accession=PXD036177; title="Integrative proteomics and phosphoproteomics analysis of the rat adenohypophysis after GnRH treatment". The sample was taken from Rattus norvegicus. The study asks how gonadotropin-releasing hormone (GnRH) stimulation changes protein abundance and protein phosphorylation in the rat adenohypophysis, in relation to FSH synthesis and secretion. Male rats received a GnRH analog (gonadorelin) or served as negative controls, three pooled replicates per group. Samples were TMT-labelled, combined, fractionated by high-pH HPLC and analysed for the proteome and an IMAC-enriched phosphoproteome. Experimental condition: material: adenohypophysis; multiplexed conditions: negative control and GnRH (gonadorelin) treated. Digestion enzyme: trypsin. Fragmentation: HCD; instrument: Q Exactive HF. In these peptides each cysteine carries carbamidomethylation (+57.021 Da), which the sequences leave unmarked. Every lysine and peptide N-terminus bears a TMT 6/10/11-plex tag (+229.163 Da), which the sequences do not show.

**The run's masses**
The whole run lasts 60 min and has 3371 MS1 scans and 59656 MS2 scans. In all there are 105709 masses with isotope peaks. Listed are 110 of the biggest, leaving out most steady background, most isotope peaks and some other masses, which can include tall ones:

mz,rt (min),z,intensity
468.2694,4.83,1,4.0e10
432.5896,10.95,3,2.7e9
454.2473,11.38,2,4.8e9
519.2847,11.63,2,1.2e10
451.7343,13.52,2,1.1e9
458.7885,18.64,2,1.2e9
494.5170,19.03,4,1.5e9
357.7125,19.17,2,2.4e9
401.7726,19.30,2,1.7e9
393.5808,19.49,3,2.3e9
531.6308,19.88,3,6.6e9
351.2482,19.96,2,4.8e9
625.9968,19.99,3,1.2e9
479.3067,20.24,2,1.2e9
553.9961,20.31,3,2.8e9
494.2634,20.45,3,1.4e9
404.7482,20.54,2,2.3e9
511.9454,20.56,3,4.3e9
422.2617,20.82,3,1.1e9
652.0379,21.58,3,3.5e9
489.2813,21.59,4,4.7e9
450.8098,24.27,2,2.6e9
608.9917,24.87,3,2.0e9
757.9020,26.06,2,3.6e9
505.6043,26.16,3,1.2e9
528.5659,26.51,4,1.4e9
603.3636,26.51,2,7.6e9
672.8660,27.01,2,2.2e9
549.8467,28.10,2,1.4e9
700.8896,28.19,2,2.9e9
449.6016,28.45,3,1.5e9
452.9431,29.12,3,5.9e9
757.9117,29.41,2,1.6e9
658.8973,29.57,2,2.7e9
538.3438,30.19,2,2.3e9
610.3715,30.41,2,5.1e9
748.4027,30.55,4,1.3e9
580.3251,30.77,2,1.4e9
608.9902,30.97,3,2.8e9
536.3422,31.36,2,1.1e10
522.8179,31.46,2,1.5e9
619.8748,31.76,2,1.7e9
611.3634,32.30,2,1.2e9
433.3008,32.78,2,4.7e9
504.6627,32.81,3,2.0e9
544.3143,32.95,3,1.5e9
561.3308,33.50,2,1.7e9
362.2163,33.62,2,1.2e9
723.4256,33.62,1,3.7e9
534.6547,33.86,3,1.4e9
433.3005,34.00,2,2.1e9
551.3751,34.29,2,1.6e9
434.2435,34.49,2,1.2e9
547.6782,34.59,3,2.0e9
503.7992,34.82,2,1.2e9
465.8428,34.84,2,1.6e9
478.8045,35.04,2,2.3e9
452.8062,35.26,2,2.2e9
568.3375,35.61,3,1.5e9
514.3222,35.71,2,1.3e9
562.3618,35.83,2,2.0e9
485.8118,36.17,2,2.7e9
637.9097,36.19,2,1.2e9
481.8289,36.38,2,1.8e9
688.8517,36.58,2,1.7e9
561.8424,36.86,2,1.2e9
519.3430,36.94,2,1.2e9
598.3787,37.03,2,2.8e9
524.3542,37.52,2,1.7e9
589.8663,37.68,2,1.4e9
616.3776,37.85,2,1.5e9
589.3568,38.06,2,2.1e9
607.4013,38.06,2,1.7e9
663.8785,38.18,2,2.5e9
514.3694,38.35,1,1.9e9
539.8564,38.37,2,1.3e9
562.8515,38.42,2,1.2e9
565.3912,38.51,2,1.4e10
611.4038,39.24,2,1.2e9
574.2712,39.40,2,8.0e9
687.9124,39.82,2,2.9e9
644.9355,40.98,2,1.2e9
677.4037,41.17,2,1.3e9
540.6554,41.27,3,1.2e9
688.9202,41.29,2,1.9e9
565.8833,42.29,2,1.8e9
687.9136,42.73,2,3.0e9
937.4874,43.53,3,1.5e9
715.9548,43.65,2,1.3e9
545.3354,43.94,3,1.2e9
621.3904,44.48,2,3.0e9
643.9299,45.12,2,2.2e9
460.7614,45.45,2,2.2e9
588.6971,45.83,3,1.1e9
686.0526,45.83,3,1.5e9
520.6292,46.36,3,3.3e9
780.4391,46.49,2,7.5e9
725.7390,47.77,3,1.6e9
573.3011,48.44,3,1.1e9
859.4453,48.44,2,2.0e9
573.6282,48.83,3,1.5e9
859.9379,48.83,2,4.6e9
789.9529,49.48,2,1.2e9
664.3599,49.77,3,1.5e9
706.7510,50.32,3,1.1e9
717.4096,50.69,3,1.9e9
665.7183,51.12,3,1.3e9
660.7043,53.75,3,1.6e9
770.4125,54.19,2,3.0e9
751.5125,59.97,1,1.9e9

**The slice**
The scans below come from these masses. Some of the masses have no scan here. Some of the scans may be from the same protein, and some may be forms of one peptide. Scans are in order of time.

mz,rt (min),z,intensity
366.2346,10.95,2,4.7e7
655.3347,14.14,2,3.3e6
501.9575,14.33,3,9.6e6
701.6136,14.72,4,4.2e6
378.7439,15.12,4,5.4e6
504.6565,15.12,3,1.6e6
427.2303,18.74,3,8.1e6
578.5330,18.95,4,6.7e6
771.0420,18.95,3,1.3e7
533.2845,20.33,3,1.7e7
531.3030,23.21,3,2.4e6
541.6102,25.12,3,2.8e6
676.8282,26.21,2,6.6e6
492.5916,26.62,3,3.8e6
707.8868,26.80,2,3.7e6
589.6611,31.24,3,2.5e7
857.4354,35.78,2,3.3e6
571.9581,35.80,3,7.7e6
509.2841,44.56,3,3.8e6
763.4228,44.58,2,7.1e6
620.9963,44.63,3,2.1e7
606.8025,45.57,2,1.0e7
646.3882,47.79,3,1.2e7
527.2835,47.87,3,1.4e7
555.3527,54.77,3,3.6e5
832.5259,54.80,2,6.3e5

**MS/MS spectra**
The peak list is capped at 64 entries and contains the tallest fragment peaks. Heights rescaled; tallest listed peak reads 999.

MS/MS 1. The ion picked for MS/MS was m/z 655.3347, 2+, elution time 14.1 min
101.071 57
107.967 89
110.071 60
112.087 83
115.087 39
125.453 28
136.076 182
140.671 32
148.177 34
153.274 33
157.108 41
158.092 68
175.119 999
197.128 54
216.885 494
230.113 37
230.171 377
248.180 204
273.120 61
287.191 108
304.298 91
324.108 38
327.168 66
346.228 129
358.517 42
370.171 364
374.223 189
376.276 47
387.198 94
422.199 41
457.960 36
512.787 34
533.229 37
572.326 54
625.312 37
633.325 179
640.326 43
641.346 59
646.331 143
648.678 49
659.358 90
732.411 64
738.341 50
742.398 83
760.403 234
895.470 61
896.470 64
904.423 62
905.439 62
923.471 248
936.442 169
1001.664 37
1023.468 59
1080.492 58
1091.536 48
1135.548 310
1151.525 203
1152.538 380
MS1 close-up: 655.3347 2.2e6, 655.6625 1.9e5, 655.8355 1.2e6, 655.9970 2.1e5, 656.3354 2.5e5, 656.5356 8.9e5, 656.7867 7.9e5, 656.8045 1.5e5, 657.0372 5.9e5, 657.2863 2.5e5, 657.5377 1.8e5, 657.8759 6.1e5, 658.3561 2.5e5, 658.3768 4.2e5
Candidates, best first:
* GSPTSTYPDR (high, 99%)
Identified fragments: 175.119 (y1), 387.198 (y3), 738.341 (y6), 936.442 (y8), 1023.468 (y9), 287.191 (b1), 374.223 (b2), 572.326 (b4), 659.358 (b5), 760.403 (b6), 923.471 (b7), 1135.548 (b9), 157.108 (y1-H2O), 158.092 (y1-NH3), 273.120 (y2-NH3), 370.171 (y3-NH3), 641.346 (b5-H2O), 742.398 (b6-H2O), 346.228 (a2), 732.411 (a6), 895.470 (a7), 646.331 (precursor-H2O++), 112.087 (immonium R-NH3), 136.076 (immonium Y), 230.171 (cleaved tag), 896.470 (a7 13C)

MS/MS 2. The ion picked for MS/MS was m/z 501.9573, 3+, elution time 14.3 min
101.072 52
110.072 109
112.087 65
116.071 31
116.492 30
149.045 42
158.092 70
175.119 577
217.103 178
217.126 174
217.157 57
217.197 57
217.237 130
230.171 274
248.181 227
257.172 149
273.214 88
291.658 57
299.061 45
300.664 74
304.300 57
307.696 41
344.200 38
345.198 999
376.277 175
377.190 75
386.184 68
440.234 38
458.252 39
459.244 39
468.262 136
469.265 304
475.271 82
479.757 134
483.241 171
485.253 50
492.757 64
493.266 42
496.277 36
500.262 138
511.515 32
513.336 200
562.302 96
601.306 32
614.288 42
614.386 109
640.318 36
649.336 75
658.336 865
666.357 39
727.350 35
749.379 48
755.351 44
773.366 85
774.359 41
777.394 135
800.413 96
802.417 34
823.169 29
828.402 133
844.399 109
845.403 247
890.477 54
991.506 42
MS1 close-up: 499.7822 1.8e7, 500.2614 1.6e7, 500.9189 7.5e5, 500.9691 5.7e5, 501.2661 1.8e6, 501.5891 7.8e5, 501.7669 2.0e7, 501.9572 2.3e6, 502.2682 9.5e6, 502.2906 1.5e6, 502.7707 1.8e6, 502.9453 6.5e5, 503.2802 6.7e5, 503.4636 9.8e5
Candidates, best first:
* STGSSQLTHK (high, 99%)
Identified fragments: 376.277 (y1), 513.336 (y2), 257.172 (y2++), 614.386 (y3), 307.696 (y3++), 475.271 (b3), 562.302 (b4), 649.336 (b5), 777.394 (b6), 890.477 (b7), 496.277 (precursor-NH3+++), 101.072 (immonium Q), 110.072 (immonium H), 230.171 (cleaved tag)

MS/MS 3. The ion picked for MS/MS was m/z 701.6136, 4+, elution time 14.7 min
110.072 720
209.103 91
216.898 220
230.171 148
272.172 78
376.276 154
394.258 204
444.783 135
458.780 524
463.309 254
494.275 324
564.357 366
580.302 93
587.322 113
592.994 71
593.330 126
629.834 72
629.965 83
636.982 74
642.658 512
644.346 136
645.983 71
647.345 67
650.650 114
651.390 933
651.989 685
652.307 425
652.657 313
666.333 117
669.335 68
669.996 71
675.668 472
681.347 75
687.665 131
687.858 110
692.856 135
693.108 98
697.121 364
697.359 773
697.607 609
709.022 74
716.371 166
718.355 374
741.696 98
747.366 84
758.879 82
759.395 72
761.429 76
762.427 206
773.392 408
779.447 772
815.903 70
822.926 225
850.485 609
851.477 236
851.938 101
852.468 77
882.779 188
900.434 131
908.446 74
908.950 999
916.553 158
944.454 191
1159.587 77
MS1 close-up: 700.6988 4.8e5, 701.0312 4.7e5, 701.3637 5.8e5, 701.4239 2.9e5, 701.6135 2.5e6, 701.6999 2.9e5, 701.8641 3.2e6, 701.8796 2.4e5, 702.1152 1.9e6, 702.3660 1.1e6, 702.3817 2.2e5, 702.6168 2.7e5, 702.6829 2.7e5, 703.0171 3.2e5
Candidates, best first:
* KAEEPCNSGNVGDHAQSTSK (high, 99%)
Identified fragments: 376.276 (y1), 463.309 (y2), 564.357 (y3), 651.390 (y4), 779.447 (y5), 850.485 (y6), 494.275 (y7++), 1159.587 (y9), 580.302 (y9++), 629.834 (y10++), 758.879 (y13++), 815.903 (y14++), 944.454 (y16++), 629.965 (y16+++), 394.258 (b3++), 916.553 (b4), 458.780 (b4++), 587.322 (b6++), 644.346 (b7++), 687.858 (b8++), 716.371 (b9++), 773.392 (b10++), 822.926 (b11++), 908.950 (b13++), 651.989 (b14+++), 675.668 (b15+++), 718.355 (b16+++), 747.366 (b17+++), 762.427 (y5-NH3), 900.434 (b13-NH3++), 697.359 (precursor-NH3++++), 209.103 (int HA), 110.072 (immonium H), 230.171 (cleaved tag), 697.607 (precursor-NH3++++ 13C)

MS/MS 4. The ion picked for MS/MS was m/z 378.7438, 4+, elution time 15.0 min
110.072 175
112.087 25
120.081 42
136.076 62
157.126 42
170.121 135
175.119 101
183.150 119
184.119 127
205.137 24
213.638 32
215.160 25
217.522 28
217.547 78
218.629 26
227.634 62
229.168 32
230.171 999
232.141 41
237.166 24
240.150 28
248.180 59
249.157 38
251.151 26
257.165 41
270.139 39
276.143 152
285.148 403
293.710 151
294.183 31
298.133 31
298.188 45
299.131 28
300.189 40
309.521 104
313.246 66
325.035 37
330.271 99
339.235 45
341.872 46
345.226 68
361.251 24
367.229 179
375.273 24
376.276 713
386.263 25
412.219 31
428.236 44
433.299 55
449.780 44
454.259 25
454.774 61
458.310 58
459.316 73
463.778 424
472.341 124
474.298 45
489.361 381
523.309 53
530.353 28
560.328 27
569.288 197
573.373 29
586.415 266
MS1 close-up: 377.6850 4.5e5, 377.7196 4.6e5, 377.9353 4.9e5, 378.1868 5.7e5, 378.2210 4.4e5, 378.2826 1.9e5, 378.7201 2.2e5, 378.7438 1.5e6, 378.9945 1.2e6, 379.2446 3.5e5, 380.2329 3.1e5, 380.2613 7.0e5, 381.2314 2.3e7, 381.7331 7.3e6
Candidates, best first:
* HSDKPLK (high, 99%)
Identified fragments: 376.276 (y1), 489.361 (y2), 586.415 (y3), 293.710 (y3++), 472.341 (y4++), 573.373 (y6++), 367.229 (b1), 184.119 (b1++), 454.259 (b2), 227.634 (b2++), 569.288 (b3), 285.148 (b3++), 463.778 (b4++), 309.521 (b4+++), 341.872 (b5+++), 218.629 (b2-H2O++), 276.143 (b3-H2O++), 454.774 (b4-H2O++), 560.328 (b6-NH3++), 339.235 (a1), 110.072 (immonium H), 230.171 (cleaved tag)

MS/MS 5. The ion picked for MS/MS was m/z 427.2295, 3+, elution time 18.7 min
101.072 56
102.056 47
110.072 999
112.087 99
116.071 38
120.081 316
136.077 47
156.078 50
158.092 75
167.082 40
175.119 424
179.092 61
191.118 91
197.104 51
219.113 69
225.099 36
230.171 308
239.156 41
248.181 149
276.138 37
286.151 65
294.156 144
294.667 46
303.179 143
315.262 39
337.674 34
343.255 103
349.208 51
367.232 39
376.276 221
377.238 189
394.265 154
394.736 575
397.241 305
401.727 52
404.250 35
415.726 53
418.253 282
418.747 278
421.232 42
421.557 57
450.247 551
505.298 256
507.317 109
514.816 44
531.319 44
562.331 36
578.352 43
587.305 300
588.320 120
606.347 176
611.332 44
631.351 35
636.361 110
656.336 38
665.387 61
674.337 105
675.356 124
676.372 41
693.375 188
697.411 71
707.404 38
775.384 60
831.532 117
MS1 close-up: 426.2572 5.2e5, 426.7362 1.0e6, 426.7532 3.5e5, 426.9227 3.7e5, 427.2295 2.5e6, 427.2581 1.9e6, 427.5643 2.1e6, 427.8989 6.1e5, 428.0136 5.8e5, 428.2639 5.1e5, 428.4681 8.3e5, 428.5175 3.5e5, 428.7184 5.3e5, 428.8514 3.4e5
Candidates, best first:
* FQTSHFQR (high, 99%)
Identified fragments: 175.119 (y1), 303.179 (y2), 450.247 (y3), 587.305 (y4), 294.156 (y4++), 674.337 (y5), 337.674 (y5++), 775.384 (y6), 377.238 (b1), 505.298 (b2), 606.347 (b3), 693.375 (b4), 415.726 (b5++), 158.092 (y1-NH3), 286.151 (y2-NH3), 656.336 (y5-H2O), 578.352 (a3), 665.387 (a4), 421.232 (precursor-H2O+++), 421.557 (precursor-NH3+++), 197.104 (int SH-CO), 225.099 (int SH), 101.072 (immonium Q), 110.072 (immonium H), 112.087 (immonium R-NH3), 120.081 (immonium F), 230.171 (cleaved tag)

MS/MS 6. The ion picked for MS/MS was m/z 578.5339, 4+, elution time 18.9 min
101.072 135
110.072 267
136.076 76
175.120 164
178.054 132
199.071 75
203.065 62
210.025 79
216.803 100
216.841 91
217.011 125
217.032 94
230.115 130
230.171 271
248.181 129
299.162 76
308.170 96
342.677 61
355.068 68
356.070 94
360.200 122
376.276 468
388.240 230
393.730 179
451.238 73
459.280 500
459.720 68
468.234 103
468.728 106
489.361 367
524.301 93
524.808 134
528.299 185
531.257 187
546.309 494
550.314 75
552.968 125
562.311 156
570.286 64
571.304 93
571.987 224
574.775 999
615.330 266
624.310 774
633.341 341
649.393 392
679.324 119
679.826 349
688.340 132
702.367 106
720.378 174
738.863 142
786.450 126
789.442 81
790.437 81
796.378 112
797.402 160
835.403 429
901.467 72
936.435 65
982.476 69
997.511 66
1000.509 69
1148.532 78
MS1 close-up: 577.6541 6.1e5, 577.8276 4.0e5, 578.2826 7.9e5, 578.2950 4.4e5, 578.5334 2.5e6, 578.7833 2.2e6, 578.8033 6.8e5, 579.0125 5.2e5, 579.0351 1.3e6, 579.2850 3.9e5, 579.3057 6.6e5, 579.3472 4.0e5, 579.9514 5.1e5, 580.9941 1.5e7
Candidates, best first:
* SAASSSDTQVSCDHCLK (high, 99%)
Identified fragments: 376.276 (y1), 489.361 (y2), 649.393 (y3), 786.450 (y4), 393.730 (y4++), 451.238 (y5++), 531.257 (y6++), 1148.532 (y7), 574.775 (y7++), 624.310 (y8++), 688.340 (y9++), 738.863 (y10++), 796.378 (y11++), 388.240 (b2), 459.280 (b3), 546.309 (b4), 633.341 (b5), 720.378 (b6), 835.403 (b7), 679.826 (y9-NH3++), 528.299 (b4-H2O), 615.330 (b5-H2O), 702.367 (b6-H2O), 203.065 (int SD), 230.115 (int TQ), 101.072 (immonium Q), 110.072 (immonium H), 230.171 (cleaved tag)

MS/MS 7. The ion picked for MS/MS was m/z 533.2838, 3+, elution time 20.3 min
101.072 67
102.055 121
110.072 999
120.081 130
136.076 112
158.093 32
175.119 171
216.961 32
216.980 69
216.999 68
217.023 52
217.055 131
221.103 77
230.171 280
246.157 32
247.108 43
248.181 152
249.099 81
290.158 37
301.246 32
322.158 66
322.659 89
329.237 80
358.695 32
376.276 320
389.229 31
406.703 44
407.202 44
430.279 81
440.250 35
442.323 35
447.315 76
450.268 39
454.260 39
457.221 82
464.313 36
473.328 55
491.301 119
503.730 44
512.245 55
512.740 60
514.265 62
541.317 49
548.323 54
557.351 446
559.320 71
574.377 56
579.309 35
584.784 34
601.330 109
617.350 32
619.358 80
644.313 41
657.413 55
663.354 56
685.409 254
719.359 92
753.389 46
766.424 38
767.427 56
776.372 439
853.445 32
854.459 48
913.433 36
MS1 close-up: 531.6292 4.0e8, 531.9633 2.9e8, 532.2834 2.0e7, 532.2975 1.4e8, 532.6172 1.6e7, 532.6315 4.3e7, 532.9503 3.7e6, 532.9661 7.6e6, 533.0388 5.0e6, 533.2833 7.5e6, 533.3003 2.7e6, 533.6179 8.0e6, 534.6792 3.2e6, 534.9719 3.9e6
Candidates, best first:
* VIDQHGCEAIAR (high, 99%)
Identified fragments: 175.119 (y1), 246.157 (y2), 430.279 (y4), 559.320 (y5), 719.359 (y6), 776.372 (y7), 913.433 (y8), 457.221 (y8++), 329.237 (b1), 442.323 (b2), 557.351 (b3), 685.409 (b4), 440.250 (b6++), 584.784 (b8++), 158.093 (y1-NH3), 541.317 (y5-H2O), 512.245 (y9-H2O++), 512.740 (y9-NH3++), 301.246 (a1), 657.413 (a4), 101.072 (immonium Q), 102.055 (immonium E), 110.072 (immonium H), 230.171 (cleaved tag)

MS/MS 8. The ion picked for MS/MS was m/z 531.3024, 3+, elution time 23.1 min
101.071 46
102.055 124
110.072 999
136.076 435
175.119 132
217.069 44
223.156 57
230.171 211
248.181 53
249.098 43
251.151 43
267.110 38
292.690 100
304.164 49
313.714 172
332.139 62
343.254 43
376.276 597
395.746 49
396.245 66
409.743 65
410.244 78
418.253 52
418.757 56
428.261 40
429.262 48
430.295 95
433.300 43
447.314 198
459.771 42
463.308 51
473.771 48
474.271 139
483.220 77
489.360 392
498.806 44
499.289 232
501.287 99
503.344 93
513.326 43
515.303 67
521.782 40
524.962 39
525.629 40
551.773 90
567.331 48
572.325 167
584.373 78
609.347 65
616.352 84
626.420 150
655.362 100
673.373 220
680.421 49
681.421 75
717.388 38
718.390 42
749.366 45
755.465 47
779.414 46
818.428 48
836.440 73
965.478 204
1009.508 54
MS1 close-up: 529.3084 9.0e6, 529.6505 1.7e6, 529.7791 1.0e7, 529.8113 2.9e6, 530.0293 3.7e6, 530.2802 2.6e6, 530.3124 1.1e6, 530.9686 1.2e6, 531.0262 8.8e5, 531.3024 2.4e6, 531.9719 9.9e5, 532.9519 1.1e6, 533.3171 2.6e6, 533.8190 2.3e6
Candidates, best first:
* EAAATYEHIK as its M+1 isotope (high, 99%)
Identified fragments: 376.276 (y1), 489.360 (y2), 626.420 (y3), 313.714 (y3++), 755.465 (y4), 459.771 (y5++), 501.287 (b3), 572.325 (b4), 673.373 (b5), 836.440 (b6), 965.478 (b7), 551.773 (b8++), 655.362 (b5-H2O), 818.428 (b6-H2O), 524.962 (precursor-H2O+++), 223.156 (int HI-CO), 249.098 (int EH-H2O), 251.151 (int HI), 267.110 (int EH), 102.055 (immonium E), 110.072 (immonium H), 136.076 (immonium Y), 230.171 (cleaved tag)

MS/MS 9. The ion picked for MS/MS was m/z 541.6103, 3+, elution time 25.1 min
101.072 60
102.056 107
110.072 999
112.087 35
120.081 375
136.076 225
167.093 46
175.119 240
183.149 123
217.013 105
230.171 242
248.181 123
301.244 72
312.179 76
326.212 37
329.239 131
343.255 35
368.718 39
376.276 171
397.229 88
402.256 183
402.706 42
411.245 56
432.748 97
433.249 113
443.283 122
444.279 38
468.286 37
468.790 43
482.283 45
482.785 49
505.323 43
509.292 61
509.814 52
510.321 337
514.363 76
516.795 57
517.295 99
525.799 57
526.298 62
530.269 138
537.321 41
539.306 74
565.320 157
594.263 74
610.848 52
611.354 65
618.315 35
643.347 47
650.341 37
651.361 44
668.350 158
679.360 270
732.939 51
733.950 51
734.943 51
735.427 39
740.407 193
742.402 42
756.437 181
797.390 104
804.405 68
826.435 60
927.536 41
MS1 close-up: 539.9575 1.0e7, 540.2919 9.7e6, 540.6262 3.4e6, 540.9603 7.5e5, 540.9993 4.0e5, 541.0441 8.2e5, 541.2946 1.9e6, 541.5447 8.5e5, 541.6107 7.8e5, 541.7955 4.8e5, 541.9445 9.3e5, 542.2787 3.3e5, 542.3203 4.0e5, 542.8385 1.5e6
Candidates, best first:
* TAYNFEEQVHR (high, 99%)
Identified fragments: 175.119 (y1), 312.179 (y2), 411.245 (y3), 539.306 (y4), 668.350 (y5), 797.390 (y6), 402.256 (b2), 565.320 (b3), 679.360 (b4), 826.435 (b5), 650.341 (y5-H2O), 537.321 (a3), 101.072 (immonium Q), 102.056 (immonium E), 110.072 (immonium H), 112.087 (immonium R-NH3), 120.081 (immonium F), 136.076 (immonium Y), 230.171 (cleaved tag)

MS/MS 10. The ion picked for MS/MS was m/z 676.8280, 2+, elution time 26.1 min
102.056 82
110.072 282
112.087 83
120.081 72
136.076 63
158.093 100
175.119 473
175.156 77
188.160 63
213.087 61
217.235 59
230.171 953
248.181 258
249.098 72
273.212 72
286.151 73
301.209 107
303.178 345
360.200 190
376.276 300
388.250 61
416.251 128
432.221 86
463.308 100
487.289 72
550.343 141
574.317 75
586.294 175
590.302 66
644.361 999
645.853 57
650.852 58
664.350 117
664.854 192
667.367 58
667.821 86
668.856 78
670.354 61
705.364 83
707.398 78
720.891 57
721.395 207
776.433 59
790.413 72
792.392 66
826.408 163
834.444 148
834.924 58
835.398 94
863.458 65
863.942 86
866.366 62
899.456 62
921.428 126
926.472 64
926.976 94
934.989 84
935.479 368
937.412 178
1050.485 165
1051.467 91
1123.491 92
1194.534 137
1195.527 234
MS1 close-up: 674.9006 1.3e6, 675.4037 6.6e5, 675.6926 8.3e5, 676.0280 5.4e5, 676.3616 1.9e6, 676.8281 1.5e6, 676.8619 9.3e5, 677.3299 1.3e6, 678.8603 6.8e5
Candidates, best first:
* WASMSEEQR (high, 99%)
Identified fragments: 175.119 (y1), 303.178 (y2), 432.221 (y3), 866.366 (y7), 937.412 (y8), 416.251 (b1), 487.289 (b2), 574.317 (b3), 705.364 (b4), 792.392 (b5), 921.428 (b6), 1050.485 (b7), 158.093 (y1-NH3), 286.151 (y2-NH3), 388.250 (a1), 667.821 (precursor-H2O++), 102.056 (immonium E), 112.087 (immonium R-NH3), 230.171 (cleaved tag)

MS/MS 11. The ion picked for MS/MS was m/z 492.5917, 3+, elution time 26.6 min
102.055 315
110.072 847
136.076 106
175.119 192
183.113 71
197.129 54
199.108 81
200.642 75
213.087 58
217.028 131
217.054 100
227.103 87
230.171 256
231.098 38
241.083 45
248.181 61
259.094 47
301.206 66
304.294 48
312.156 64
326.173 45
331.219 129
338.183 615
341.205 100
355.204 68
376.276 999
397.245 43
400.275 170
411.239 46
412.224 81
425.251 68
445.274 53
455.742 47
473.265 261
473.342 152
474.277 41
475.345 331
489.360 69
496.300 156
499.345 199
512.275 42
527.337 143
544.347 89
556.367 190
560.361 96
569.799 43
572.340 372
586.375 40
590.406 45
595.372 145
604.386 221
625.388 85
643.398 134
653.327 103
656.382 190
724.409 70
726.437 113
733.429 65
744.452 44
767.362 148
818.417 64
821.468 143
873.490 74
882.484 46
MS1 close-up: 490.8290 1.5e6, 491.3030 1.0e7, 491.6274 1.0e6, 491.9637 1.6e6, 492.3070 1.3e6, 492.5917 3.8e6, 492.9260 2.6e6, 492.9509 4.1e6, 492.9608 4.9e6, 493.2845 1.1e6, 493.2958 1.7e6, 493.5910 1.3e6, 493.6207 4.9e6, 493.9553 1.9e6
Candidates, best first:
* GWVHNSIDYR (high, 99%)
Identified fragments: 175.119 (y1), 338.183 (y2), 653.327 (y5), 767.362 (y6), 473.265 (b2), 572.340 (b3), 355.204 (b4++), 412.224 (b5++), 455.742 (b6++), 569.799 (b8++), 445.274 (a2), 544.347 (a3), 110.072 (immonium H), 136.076 (immonium Y), 230.171 (cleaved tag)
Apparently also in the isolation window: TPVEPEVAIHR/3 at m/z 492.95, with 496.300 (y4), 527.337 (b3), 595.372 (y5), 656.382 (b4), 724.409 (y6), 821.468 (y7), 882.484 (b6)

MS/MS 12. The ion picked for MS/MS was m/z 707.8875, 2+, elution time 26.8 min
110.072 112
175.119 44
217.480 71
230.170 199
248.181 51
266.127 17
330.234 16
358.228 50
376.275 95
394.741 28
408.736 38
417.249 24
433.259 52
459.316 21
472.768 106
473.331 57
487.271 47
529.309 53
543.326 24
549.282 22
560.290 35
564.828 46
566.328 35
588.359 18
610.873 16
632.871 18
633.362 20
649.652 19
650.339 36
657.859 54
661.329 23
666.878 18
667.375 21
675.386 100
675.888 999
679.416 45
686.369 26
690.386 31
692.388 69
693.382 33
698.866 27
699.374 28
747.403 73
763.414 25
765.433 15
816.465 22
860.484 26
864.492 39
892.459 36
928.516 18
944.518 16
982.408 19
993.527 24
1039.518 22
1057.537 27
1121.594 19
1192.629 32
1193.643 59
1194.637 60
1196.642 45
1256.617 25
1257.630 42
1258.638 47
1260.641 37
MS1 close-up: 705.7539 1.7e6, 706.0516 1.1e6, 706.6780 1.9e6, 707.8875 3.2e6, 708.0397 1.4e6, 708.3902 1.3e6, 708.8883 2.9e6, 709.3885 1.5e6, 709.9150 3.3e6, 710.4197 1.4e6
Candidates, best first:
* QEYLEM[Oxidation]K (fairly high, 90%)
Identified fragments: 376.275 (y1), 765.433 (y4), 928.516 (y5), 1057.537 (y6), 358.228 (b1), 487.271 (b2), 650.339 (b3), 763.414 (b4), 892.459 (b5), 1039.518 (y6-H2O), 330.234 (a1), 675.888 (precursor-CH4SO++), 699.374 (precursor-NH3++), 230.170 (cleaved tag)

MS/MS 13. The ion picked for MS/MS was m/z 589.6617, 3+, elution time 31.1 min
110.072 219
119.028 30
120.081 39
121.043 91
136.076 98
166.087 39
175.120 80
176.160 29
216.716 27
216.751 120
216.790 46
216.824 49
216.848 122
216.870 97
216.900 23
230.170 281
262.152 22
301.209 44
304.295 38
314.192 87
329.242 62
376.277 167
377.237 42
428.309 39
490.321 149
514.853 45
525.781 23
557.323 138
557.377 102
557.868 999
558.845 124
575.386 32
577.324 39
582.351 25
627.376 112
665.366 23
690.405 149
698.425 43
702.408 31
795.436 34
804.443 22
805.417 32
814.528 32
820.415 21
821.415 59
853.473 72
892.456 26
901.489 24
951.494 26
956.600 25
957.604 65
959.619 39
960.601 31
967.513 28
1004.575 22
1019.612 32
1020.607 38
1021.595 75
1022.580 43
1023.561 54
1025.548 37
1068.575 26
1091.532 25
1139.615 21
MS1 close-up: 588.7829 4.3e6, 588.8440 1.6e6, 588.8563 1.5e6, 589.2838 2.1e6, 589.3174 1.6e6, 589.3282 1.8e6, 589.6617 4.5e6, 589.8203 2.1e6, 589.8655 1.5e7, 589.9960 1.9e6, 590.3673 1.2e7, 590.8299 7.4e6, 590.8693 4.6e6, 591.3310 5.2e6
Candidates, best first:
* VVFDYNTAHNK as its M+1 isotope (high, 99%)
Identified fragments: 376.277 (y1), 490.321 (y2), 627.376 (y3), 314.192 (y3++), 698.425 (y4), 329.242 (b1), 428.309 (b2), 575.386 (b3), 690.405 (b4), 853.473 (b5), 967.513 (b6), 1068.575 (b7), 1139.615 (b8), 110.072 (immonium H), 120.081 (immonium F), 136.076 (immonium Y), 230.170 (cleaved tag)

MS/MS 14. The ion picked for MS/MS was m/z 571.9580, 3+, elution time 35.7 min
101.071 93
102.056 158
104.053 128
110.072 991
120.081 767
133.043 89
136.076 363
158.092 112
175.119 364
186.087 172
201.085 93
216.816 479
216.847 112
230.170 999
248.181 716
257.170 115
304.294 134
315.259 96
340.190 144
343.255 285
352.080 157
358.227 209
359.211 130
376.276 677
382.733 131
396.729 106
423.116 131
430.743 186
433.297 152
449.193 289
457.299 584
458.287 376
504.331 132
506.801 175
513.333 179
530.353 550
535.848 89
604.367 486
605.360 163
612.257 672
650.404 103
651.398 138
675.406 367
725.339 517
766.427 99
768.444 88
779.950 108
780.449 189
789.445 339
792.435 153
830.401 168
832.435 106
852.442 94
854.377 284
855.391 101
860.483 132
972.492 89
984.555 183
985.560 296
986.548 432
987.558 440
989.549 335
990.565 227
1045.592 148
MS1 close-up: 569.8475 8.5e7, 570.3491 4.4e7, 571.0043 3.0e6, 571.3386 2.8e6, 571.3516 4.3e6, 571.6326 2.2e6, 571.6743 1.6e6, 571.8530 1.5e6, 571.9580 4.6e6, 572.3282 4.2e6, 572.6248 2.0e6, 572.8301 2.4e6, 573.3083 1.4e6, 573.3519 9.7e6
Candidates, best first:
* QVFANAELYNCR (high, 99%)
Identified fragments: 175.119 (y1), 449.193 (y3), 612.257 (y4), 725.339 (y5), 854.377 (y6), 358.227 (b1), 457.299 (b2), 604.367 (b3), 675.406 (b4), 789.445 (b5), 860.483 (b6), 158.092 (y1-NH3), 972.492 (b7-NH3), 101.071 (immonium Q), 102.056 (immonium E), 120.081 (immonium F), 133.043 (immonium C(cam)), 136.076 (immonium Y), 230.170 (cleaved tag)

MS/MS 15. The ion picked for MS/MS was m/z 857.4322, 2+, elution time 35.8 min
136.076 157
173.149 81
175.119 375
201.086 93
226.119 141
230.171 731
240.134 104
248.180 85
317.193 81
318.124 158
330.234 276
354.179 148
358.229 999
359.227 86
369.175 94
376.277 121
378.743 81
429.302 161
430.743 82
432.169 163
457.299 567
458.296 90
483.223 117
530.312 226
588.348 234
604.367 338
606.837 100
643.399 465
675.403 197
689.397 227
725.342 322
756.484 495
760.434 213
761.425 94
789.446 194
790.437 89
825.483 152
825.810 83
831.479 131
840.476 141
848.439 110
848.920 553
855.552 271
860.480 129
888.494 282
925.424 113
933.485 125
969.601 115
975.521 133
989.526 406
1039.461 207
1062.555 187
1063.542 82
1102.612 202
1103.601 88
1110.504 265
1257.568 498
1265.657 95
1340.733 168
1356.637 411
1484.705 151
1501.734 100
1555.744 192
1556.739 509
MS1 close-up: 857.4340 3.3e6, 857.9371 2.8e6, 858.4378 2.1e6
The same neutral mass as scan 14, at another charge and at about the same time. The peaks in common include scan 14's b1, b2, b3, b4, b5, b6, y1 and y5.
Candidates, best first:
* QVFANAELYNCR (high, 99%)
Identified fragments: 175.119 (y1), 725.342 (y5), 925.424 (y7), 1039.461 (y8), 1110.504 (y9), 1257.568 (y10), 1356.637 (y11), 358.229 (b1), 457.299 (b2), 604.367 (b3), 675.403 (b4), 789.446 (b5), 860.480 (b6), 989.526 (b7), 1102.612 (b8), 318.124 (y2-NH3), 432.169 (y3-NH3), 330.234 (a1), 429.302 (a2), 848.920 (precursor-NH3++), 201.086 (int AE), 136.076 (immonium Y), 230.171 (cleaved tag)

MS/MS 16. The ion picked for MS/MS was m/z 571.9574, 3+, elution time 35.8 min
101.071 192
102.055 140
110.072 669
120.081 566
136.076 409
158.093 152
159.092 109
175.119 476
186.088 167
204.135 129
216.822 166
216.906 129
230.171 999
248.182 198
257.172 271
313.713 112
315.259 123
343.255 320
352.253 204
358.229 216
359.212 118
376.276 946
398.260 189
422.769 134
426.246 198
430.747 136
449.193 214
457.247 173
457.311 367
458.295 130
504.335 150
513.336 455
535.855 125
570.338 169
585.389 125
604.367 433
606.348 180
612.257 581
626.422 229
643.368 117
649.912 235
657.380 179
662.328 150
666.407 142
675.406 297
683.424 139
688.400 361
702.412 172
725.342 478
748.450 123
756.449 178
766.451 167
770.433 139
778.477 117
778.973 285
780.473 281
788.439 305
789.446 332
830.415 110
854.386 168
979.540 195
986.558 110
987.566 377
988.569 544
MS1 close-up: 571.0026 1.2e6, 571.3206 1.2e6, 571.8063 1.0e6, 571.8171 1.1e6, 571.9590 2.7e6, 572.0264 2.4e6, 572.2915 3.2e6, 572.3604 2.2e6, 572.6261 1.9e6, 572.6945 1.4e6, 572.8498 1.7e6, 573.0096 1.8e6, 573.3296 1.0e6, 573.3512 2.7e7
Same neutral mass as scan 15, in a different charge state and at about the same time. The peaks in common include that scan's b1, b3, b4, b5, y1 and y5.
Candidates, best first:
* QVFANAELYNCR (high, 99%)
Identified fragments: 175.119 (y1), 449.193 (y3), 612.257 (y4), 725.342 (y5), 854.386 (y6), 358.229 (b1), 604.367 (b3), 675.406 (b4), 789.446 (b5), 158.093 (y1-NH3), 101.071 (immonium Q), 102.055 (immonium E), 120.081 (immonium F), 136.076 (immonium Y), 230.171 (cleaved tag)

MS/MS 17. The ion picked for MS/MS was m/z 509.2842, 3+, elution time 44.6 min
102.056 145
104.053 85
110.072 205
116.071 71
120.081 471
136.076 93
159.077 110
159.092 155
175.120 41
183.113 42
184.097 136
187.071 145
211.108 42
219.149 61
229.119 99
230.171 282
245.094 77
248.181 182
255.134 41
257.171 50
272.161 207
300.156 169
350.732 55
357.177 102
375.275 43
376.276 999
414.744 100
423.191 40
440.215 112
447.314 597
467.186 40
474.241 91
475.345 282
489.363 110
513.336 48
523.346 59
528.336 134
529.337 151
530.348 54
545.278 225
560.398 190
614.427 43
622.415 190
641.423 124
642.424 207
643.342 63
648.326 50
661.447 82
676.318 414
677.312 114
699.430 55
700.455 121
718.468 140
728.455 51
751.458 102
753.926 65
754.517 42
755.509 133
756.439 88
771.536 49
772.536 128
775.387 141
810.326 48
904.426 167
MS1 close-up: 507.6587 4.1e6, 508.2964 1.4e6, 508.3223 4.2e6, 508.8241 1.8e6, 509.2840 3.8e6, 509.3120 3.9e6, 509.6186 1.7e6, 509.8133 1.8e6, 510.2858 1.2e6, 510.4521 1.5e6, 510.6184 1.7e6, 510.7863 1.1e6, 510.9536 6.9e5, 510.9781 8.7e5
Candidates, best first:
* EDAMVEFVK (high, 99%)
Identified fragments: 376.276 (y1), 475.345 (y2), 622.415 (y3), 751.458 (y4), 474.241 (b2), 545.278 (b3), 676.318 (b4), 775.387 (b5), 904.426 (b6), 648.326 (a4), 102.056 (immonium E), 104.053 (immonium M), 120.081 (immonium F), 230.171 (cleaved tag)

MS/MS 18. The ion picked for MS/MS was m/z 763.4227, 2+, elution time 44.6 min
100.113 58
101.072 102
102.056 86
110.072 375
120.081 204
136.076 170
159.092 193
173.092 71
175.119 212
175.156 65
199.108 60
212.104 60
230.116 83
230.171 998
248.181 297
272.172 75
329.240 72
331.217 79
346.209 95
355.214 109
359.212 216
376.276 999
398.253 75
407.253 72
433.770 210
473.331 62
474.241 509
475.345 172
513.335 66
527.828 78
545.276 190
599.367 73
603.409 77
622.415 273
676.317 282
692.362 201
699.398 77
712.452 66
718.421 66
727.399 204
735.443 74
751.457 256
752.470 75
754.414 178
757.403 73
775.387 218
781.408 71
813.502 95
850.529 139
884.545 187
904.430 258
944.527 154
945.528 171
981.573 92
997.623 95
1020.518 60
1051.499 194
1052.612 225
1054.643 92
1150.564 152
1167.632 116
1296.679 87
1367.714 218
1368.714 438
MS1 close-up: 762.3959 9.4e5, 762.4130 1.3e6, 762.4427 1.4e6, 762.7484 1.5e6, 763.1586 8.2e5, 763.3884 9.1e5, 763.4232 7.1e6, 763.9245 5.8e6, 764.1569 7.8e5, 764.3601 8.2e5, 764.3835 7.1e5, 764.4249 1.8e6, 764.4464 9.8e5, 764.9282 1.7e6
The same neutral mass as scan 17, in a different charge state and at about the same time. The peaks in common include scan 17's b3, b4, b5, b6, y1, y2, y3 and y4.
Candidates, best first:
* EDAMVEFVK (high, 99%)
Identified fragments: 376.276 (y1), 475.345 (y2), 622.415 (y3), 751.457 (y4), 850.529 (y5), 981.573 (y6), 1052.612 (y7), 1167.632 (y8), 359.212 (b1), 474.241 (b2), 545.276 (b3), 676.317 (b4), 775.387 (b5), 904.430 (b6), 1051.499 (b7), 1150.564 (b8), 331.217 (a1), 754.414 (precursor-H2O++), 102.056 (immonium E), 120.081 (immonium F), 230.171 (cleaved tag)

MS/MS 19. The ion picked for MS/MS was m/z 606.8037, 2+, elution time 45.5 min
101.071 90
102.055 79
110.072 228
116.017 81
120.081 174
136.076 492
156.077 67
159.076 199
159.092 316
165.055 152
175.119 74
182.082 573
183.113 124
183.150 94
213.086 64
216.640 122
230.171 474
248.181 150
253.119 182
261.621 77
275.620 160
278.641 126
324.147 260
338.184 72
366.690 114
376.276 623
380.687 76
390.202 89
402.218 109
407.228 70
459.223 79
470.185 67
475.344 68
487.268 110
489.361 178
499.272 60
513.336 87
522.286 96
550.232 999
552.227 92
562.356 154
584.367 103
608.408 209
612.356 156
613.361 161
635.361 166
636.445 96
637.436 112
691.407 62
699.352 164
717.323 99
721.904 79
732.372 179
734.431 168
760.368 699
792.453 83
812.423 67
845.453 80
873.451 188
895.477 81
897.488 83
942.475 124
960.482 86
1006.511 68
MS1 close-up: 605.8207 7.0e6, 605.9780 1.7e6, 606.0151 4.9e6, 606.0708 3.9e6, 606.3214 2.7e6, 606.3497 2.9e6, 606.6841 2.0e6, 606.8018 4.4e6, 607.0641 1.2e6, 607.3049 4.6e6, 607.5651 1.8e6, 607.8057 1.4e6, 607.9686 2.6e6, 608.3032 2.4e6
Candidates, best first:
* CCPLLSAY (high, 99%)
Identified fragments: 182.082 (y1), 253.119 (y2), 390.202 (b1), 550.232 (b2), 760.368 (b4), 873.451 (b5), 960.482 (b6), 942.475 (b6-H2O), 732.372 (a4), 845.453 (a5), 136.076 (immonium Y), 230.171 (cleaved tag)

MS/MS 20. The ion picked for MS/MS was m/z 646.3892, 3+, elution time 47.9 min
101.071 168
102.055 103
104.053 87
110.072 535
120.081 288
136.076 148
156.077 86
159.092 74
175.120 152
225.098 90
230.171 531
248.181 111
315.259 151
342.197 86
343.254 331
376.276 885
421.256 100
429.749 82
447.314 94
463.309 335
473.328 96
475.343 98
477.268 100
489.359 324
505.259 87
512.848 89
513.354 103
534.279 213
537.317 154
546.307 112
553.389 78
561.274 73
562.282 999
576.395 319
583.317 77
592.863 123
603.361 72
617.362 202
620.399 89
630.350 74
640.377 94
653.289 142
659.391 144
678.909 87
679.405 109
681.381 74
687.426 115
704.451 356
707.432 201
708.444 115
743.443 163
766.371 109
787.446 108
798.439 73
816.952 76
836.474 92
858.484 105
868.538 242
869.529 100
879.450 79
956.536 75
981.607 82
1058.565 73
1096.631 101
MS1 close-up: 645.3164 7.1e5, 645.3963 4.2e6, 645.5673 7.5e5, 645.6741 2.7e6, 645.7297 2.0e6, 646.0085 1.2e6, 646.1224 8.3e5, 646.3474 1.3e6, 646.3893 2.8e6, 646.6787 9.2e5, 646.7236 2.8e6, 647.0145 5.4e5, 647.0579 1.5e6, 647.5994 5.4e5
Candidates, best first:
* IPLLSDLN[Deamidated]HQISK (high, 99%)
Identified fragments: 376.276 (y1), 463.309 (y2), 576.395 (y3), 704.451 (y4), 421.256 (y5++), 956.536 (y6), 343.254 (b1), 553.389 (b3), 868.538 (b6), 981.607 (b7), 1096.631 (b8), 617.362 (b9++), 681.381 (b10++), 687.426 (y4-NH3), 315.259 (a1), 640.377 (precursor-H2O+++), 101.071 (immonium Q), 110.072 (immonium H), 230.171 (cleaved tag)

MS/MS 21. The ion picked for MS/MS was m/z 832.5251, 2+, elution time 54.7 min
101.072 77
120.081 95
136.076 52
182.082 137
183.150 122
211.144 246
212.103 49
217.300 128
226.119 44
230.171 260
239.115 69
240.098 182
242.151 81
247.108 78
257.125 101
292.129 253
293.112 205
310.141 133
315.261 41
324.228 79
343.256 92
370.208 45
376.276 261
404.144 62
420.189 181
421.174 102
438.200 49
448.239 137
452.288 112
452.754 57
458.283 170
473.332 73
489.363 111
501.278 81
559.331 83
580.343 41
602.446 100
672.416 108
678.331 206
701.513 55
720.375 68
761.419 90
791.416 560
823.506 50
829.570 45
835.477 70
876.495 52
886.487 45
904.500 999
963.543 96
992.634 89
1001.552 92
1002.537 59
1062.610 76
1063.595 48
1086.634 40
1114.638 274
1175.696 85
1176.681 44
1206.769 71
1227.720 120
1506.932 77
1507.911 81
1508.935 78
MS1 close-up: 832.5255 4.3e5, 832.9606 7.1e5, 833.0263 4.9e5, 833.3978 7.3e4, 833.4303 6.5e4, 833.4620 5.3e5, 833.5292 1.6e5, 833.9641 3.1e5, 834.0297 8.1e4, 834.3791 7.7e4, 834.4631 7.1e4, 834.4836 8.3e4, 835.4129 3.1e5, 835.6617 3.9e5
Candidates, best first:
* LDTIYQVLLK (high, 99%)
Identified fragments: 376.276 (y1), 489.363 (y2), 602.446 (y3), 701.513 (y4), 829.570 (y5), 992.634 (y6), 1206.769 (y8), 343.256 (b1), 458.283 (b2), 559.331 (b3), 672.416 (b4), 835.477 (b5), 963.543 (b6), 1062.610 (b7), 1175.696 (b8), 315.261 (a1), 101.072 (immonium Q), 136.076 (immonium Y), 230.171 (cleaved tag)

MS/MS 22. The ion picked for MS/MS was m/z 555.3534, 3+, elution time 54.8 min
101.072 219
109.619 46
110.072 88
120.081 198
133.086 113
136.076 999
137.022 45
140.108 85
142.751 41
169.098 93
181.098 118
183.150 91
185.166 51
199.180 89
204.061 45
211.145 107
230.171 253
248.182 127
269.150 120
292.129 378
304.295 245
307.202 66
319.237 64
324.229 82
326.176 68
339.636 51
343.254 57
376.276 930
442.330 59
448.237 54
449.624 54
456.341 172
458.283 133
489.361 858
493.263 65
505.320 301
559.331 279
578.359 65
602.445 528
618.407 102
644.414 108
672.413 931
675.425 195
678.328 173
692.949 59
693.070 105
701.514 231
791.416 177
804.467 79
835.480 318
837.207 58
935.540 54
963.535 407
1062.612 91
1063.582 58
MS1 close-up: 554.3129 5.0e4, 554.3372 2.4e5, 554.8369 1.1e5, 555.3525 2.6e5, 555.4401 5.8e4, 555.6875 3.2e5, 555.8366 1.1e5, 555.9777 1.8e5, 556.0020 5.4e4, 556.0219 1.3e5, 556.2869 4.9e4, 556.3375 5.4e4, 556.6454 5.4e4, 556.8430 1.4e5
The same neutral mass as scan 21, at another charge and at about the same time. Shared peaks include that scan's b4, b5, b6, b7, y1, y2, y3 and y4.
Candidates, best first:
* LDTIYQVLLK (high, 99%)
Identified fragments: 376.276 (y1), 489.361 (y2), 602.445 (y3), 701.514 (y4), 343.254 (b1), 458.283 (b2), 559.331 (b3), 672.413 (b4), 835.480 (b5), 963.535 (b6), 1062.612 (b7), 935.540 (a6), 292.129 (int YQ), 101.072 (immonium Q), 136.076 (immonium Y), 230.171 (cleaved tag)

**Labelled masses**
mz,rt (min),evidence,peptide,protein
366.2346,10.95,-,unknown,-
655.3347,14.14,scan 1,GSPTSTYPDR,Fam83h
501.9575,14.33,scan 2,STGSSQLTHK,Baz1b
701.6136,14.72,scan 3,KAEEPCNSGNVGDHAQSTSK,Trim25
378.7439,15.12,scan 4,HSDKPLK,Baz1b
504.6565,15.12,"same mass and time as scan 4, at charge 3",HSDKPLK,Baz1b
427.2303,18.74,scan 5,FQTSHFQR,Fam83h
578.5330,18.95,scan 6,SAASSSDTQVSCDHCLK,Trim25
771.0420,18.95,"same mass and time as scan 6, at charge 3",SAASSSDTQVSCDHCLK,Trim25
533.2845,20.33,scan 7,VIDQHGCEAIAR,Rilpl1
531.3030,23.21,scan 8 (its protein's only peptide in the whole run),EAAATYEHIK as its M+1 isotope,Dhrs11 (rests on one peptide)
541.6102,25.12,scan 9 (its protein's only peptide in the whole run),TAYNFEEQVHR,Minpp1 (rests on one peptide)
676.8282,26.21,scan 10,WASMSEEQR,Baz1b
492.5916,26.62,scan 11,GWVHNSIDYR,Baz1b
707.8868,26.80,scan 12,QEYLEM[Oxidation]K,Trim25
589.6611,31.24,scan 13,VVFDYNTAHNK as its M+1 isotope,Trim25
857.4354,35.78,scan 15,QVFANAELYNCR,Baz1b
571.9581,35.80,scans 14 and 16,QVFANAELYNCR,Baz1b
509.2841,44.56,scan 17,EDAMVEFVK,Acbd3
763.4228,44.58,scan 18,EDAMVEFVK,Acbd3
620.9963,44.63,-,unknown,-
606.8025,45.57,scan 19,CCPLLSAY,Acbd3
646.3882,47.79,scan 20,IPLLSDLN[Deamidated]HQISK,Prdx4
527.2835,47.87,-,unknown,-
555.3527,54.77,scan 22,LDTIYQVLLK,Trim25
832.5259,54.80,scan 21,LDTIYQVLLK,Trim25

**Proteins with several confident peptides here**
- Scans 1 and 5: 2 peptides of Family with sequence similarity 83, member H (Fam83h, A0A0G2K8J4). These scans cover residues 661-668 and 1155-1164 of its 1428 residues.
- Scans 2, 4, 10, 11, 14, 15 and 16: 5 peptides of Tyrosine-protein kinase BAZ1B (Baz1b, A6J0E2). These scans cover residues 54-63, 395-401, 533-541, 925-934 and 1403-1414 of its 1476 residues.
- Scans 3, 6, 12, 13, 21 and 22: 5 peptides of E3 ubiquitin/ISG15 ligase TRIM25 (Trim25, Q6P7B3). These scans cover residues 95-111, 242-248, 273-282, 358-377 and 473-483 of its 643 residues.
- Scans 17, 18 and 19: 2 peptides of Golgi resident protein GCP60 (Acbd3, Q7TNY6). These scans cover residues 152-160 and 165-172 of its 526 residues.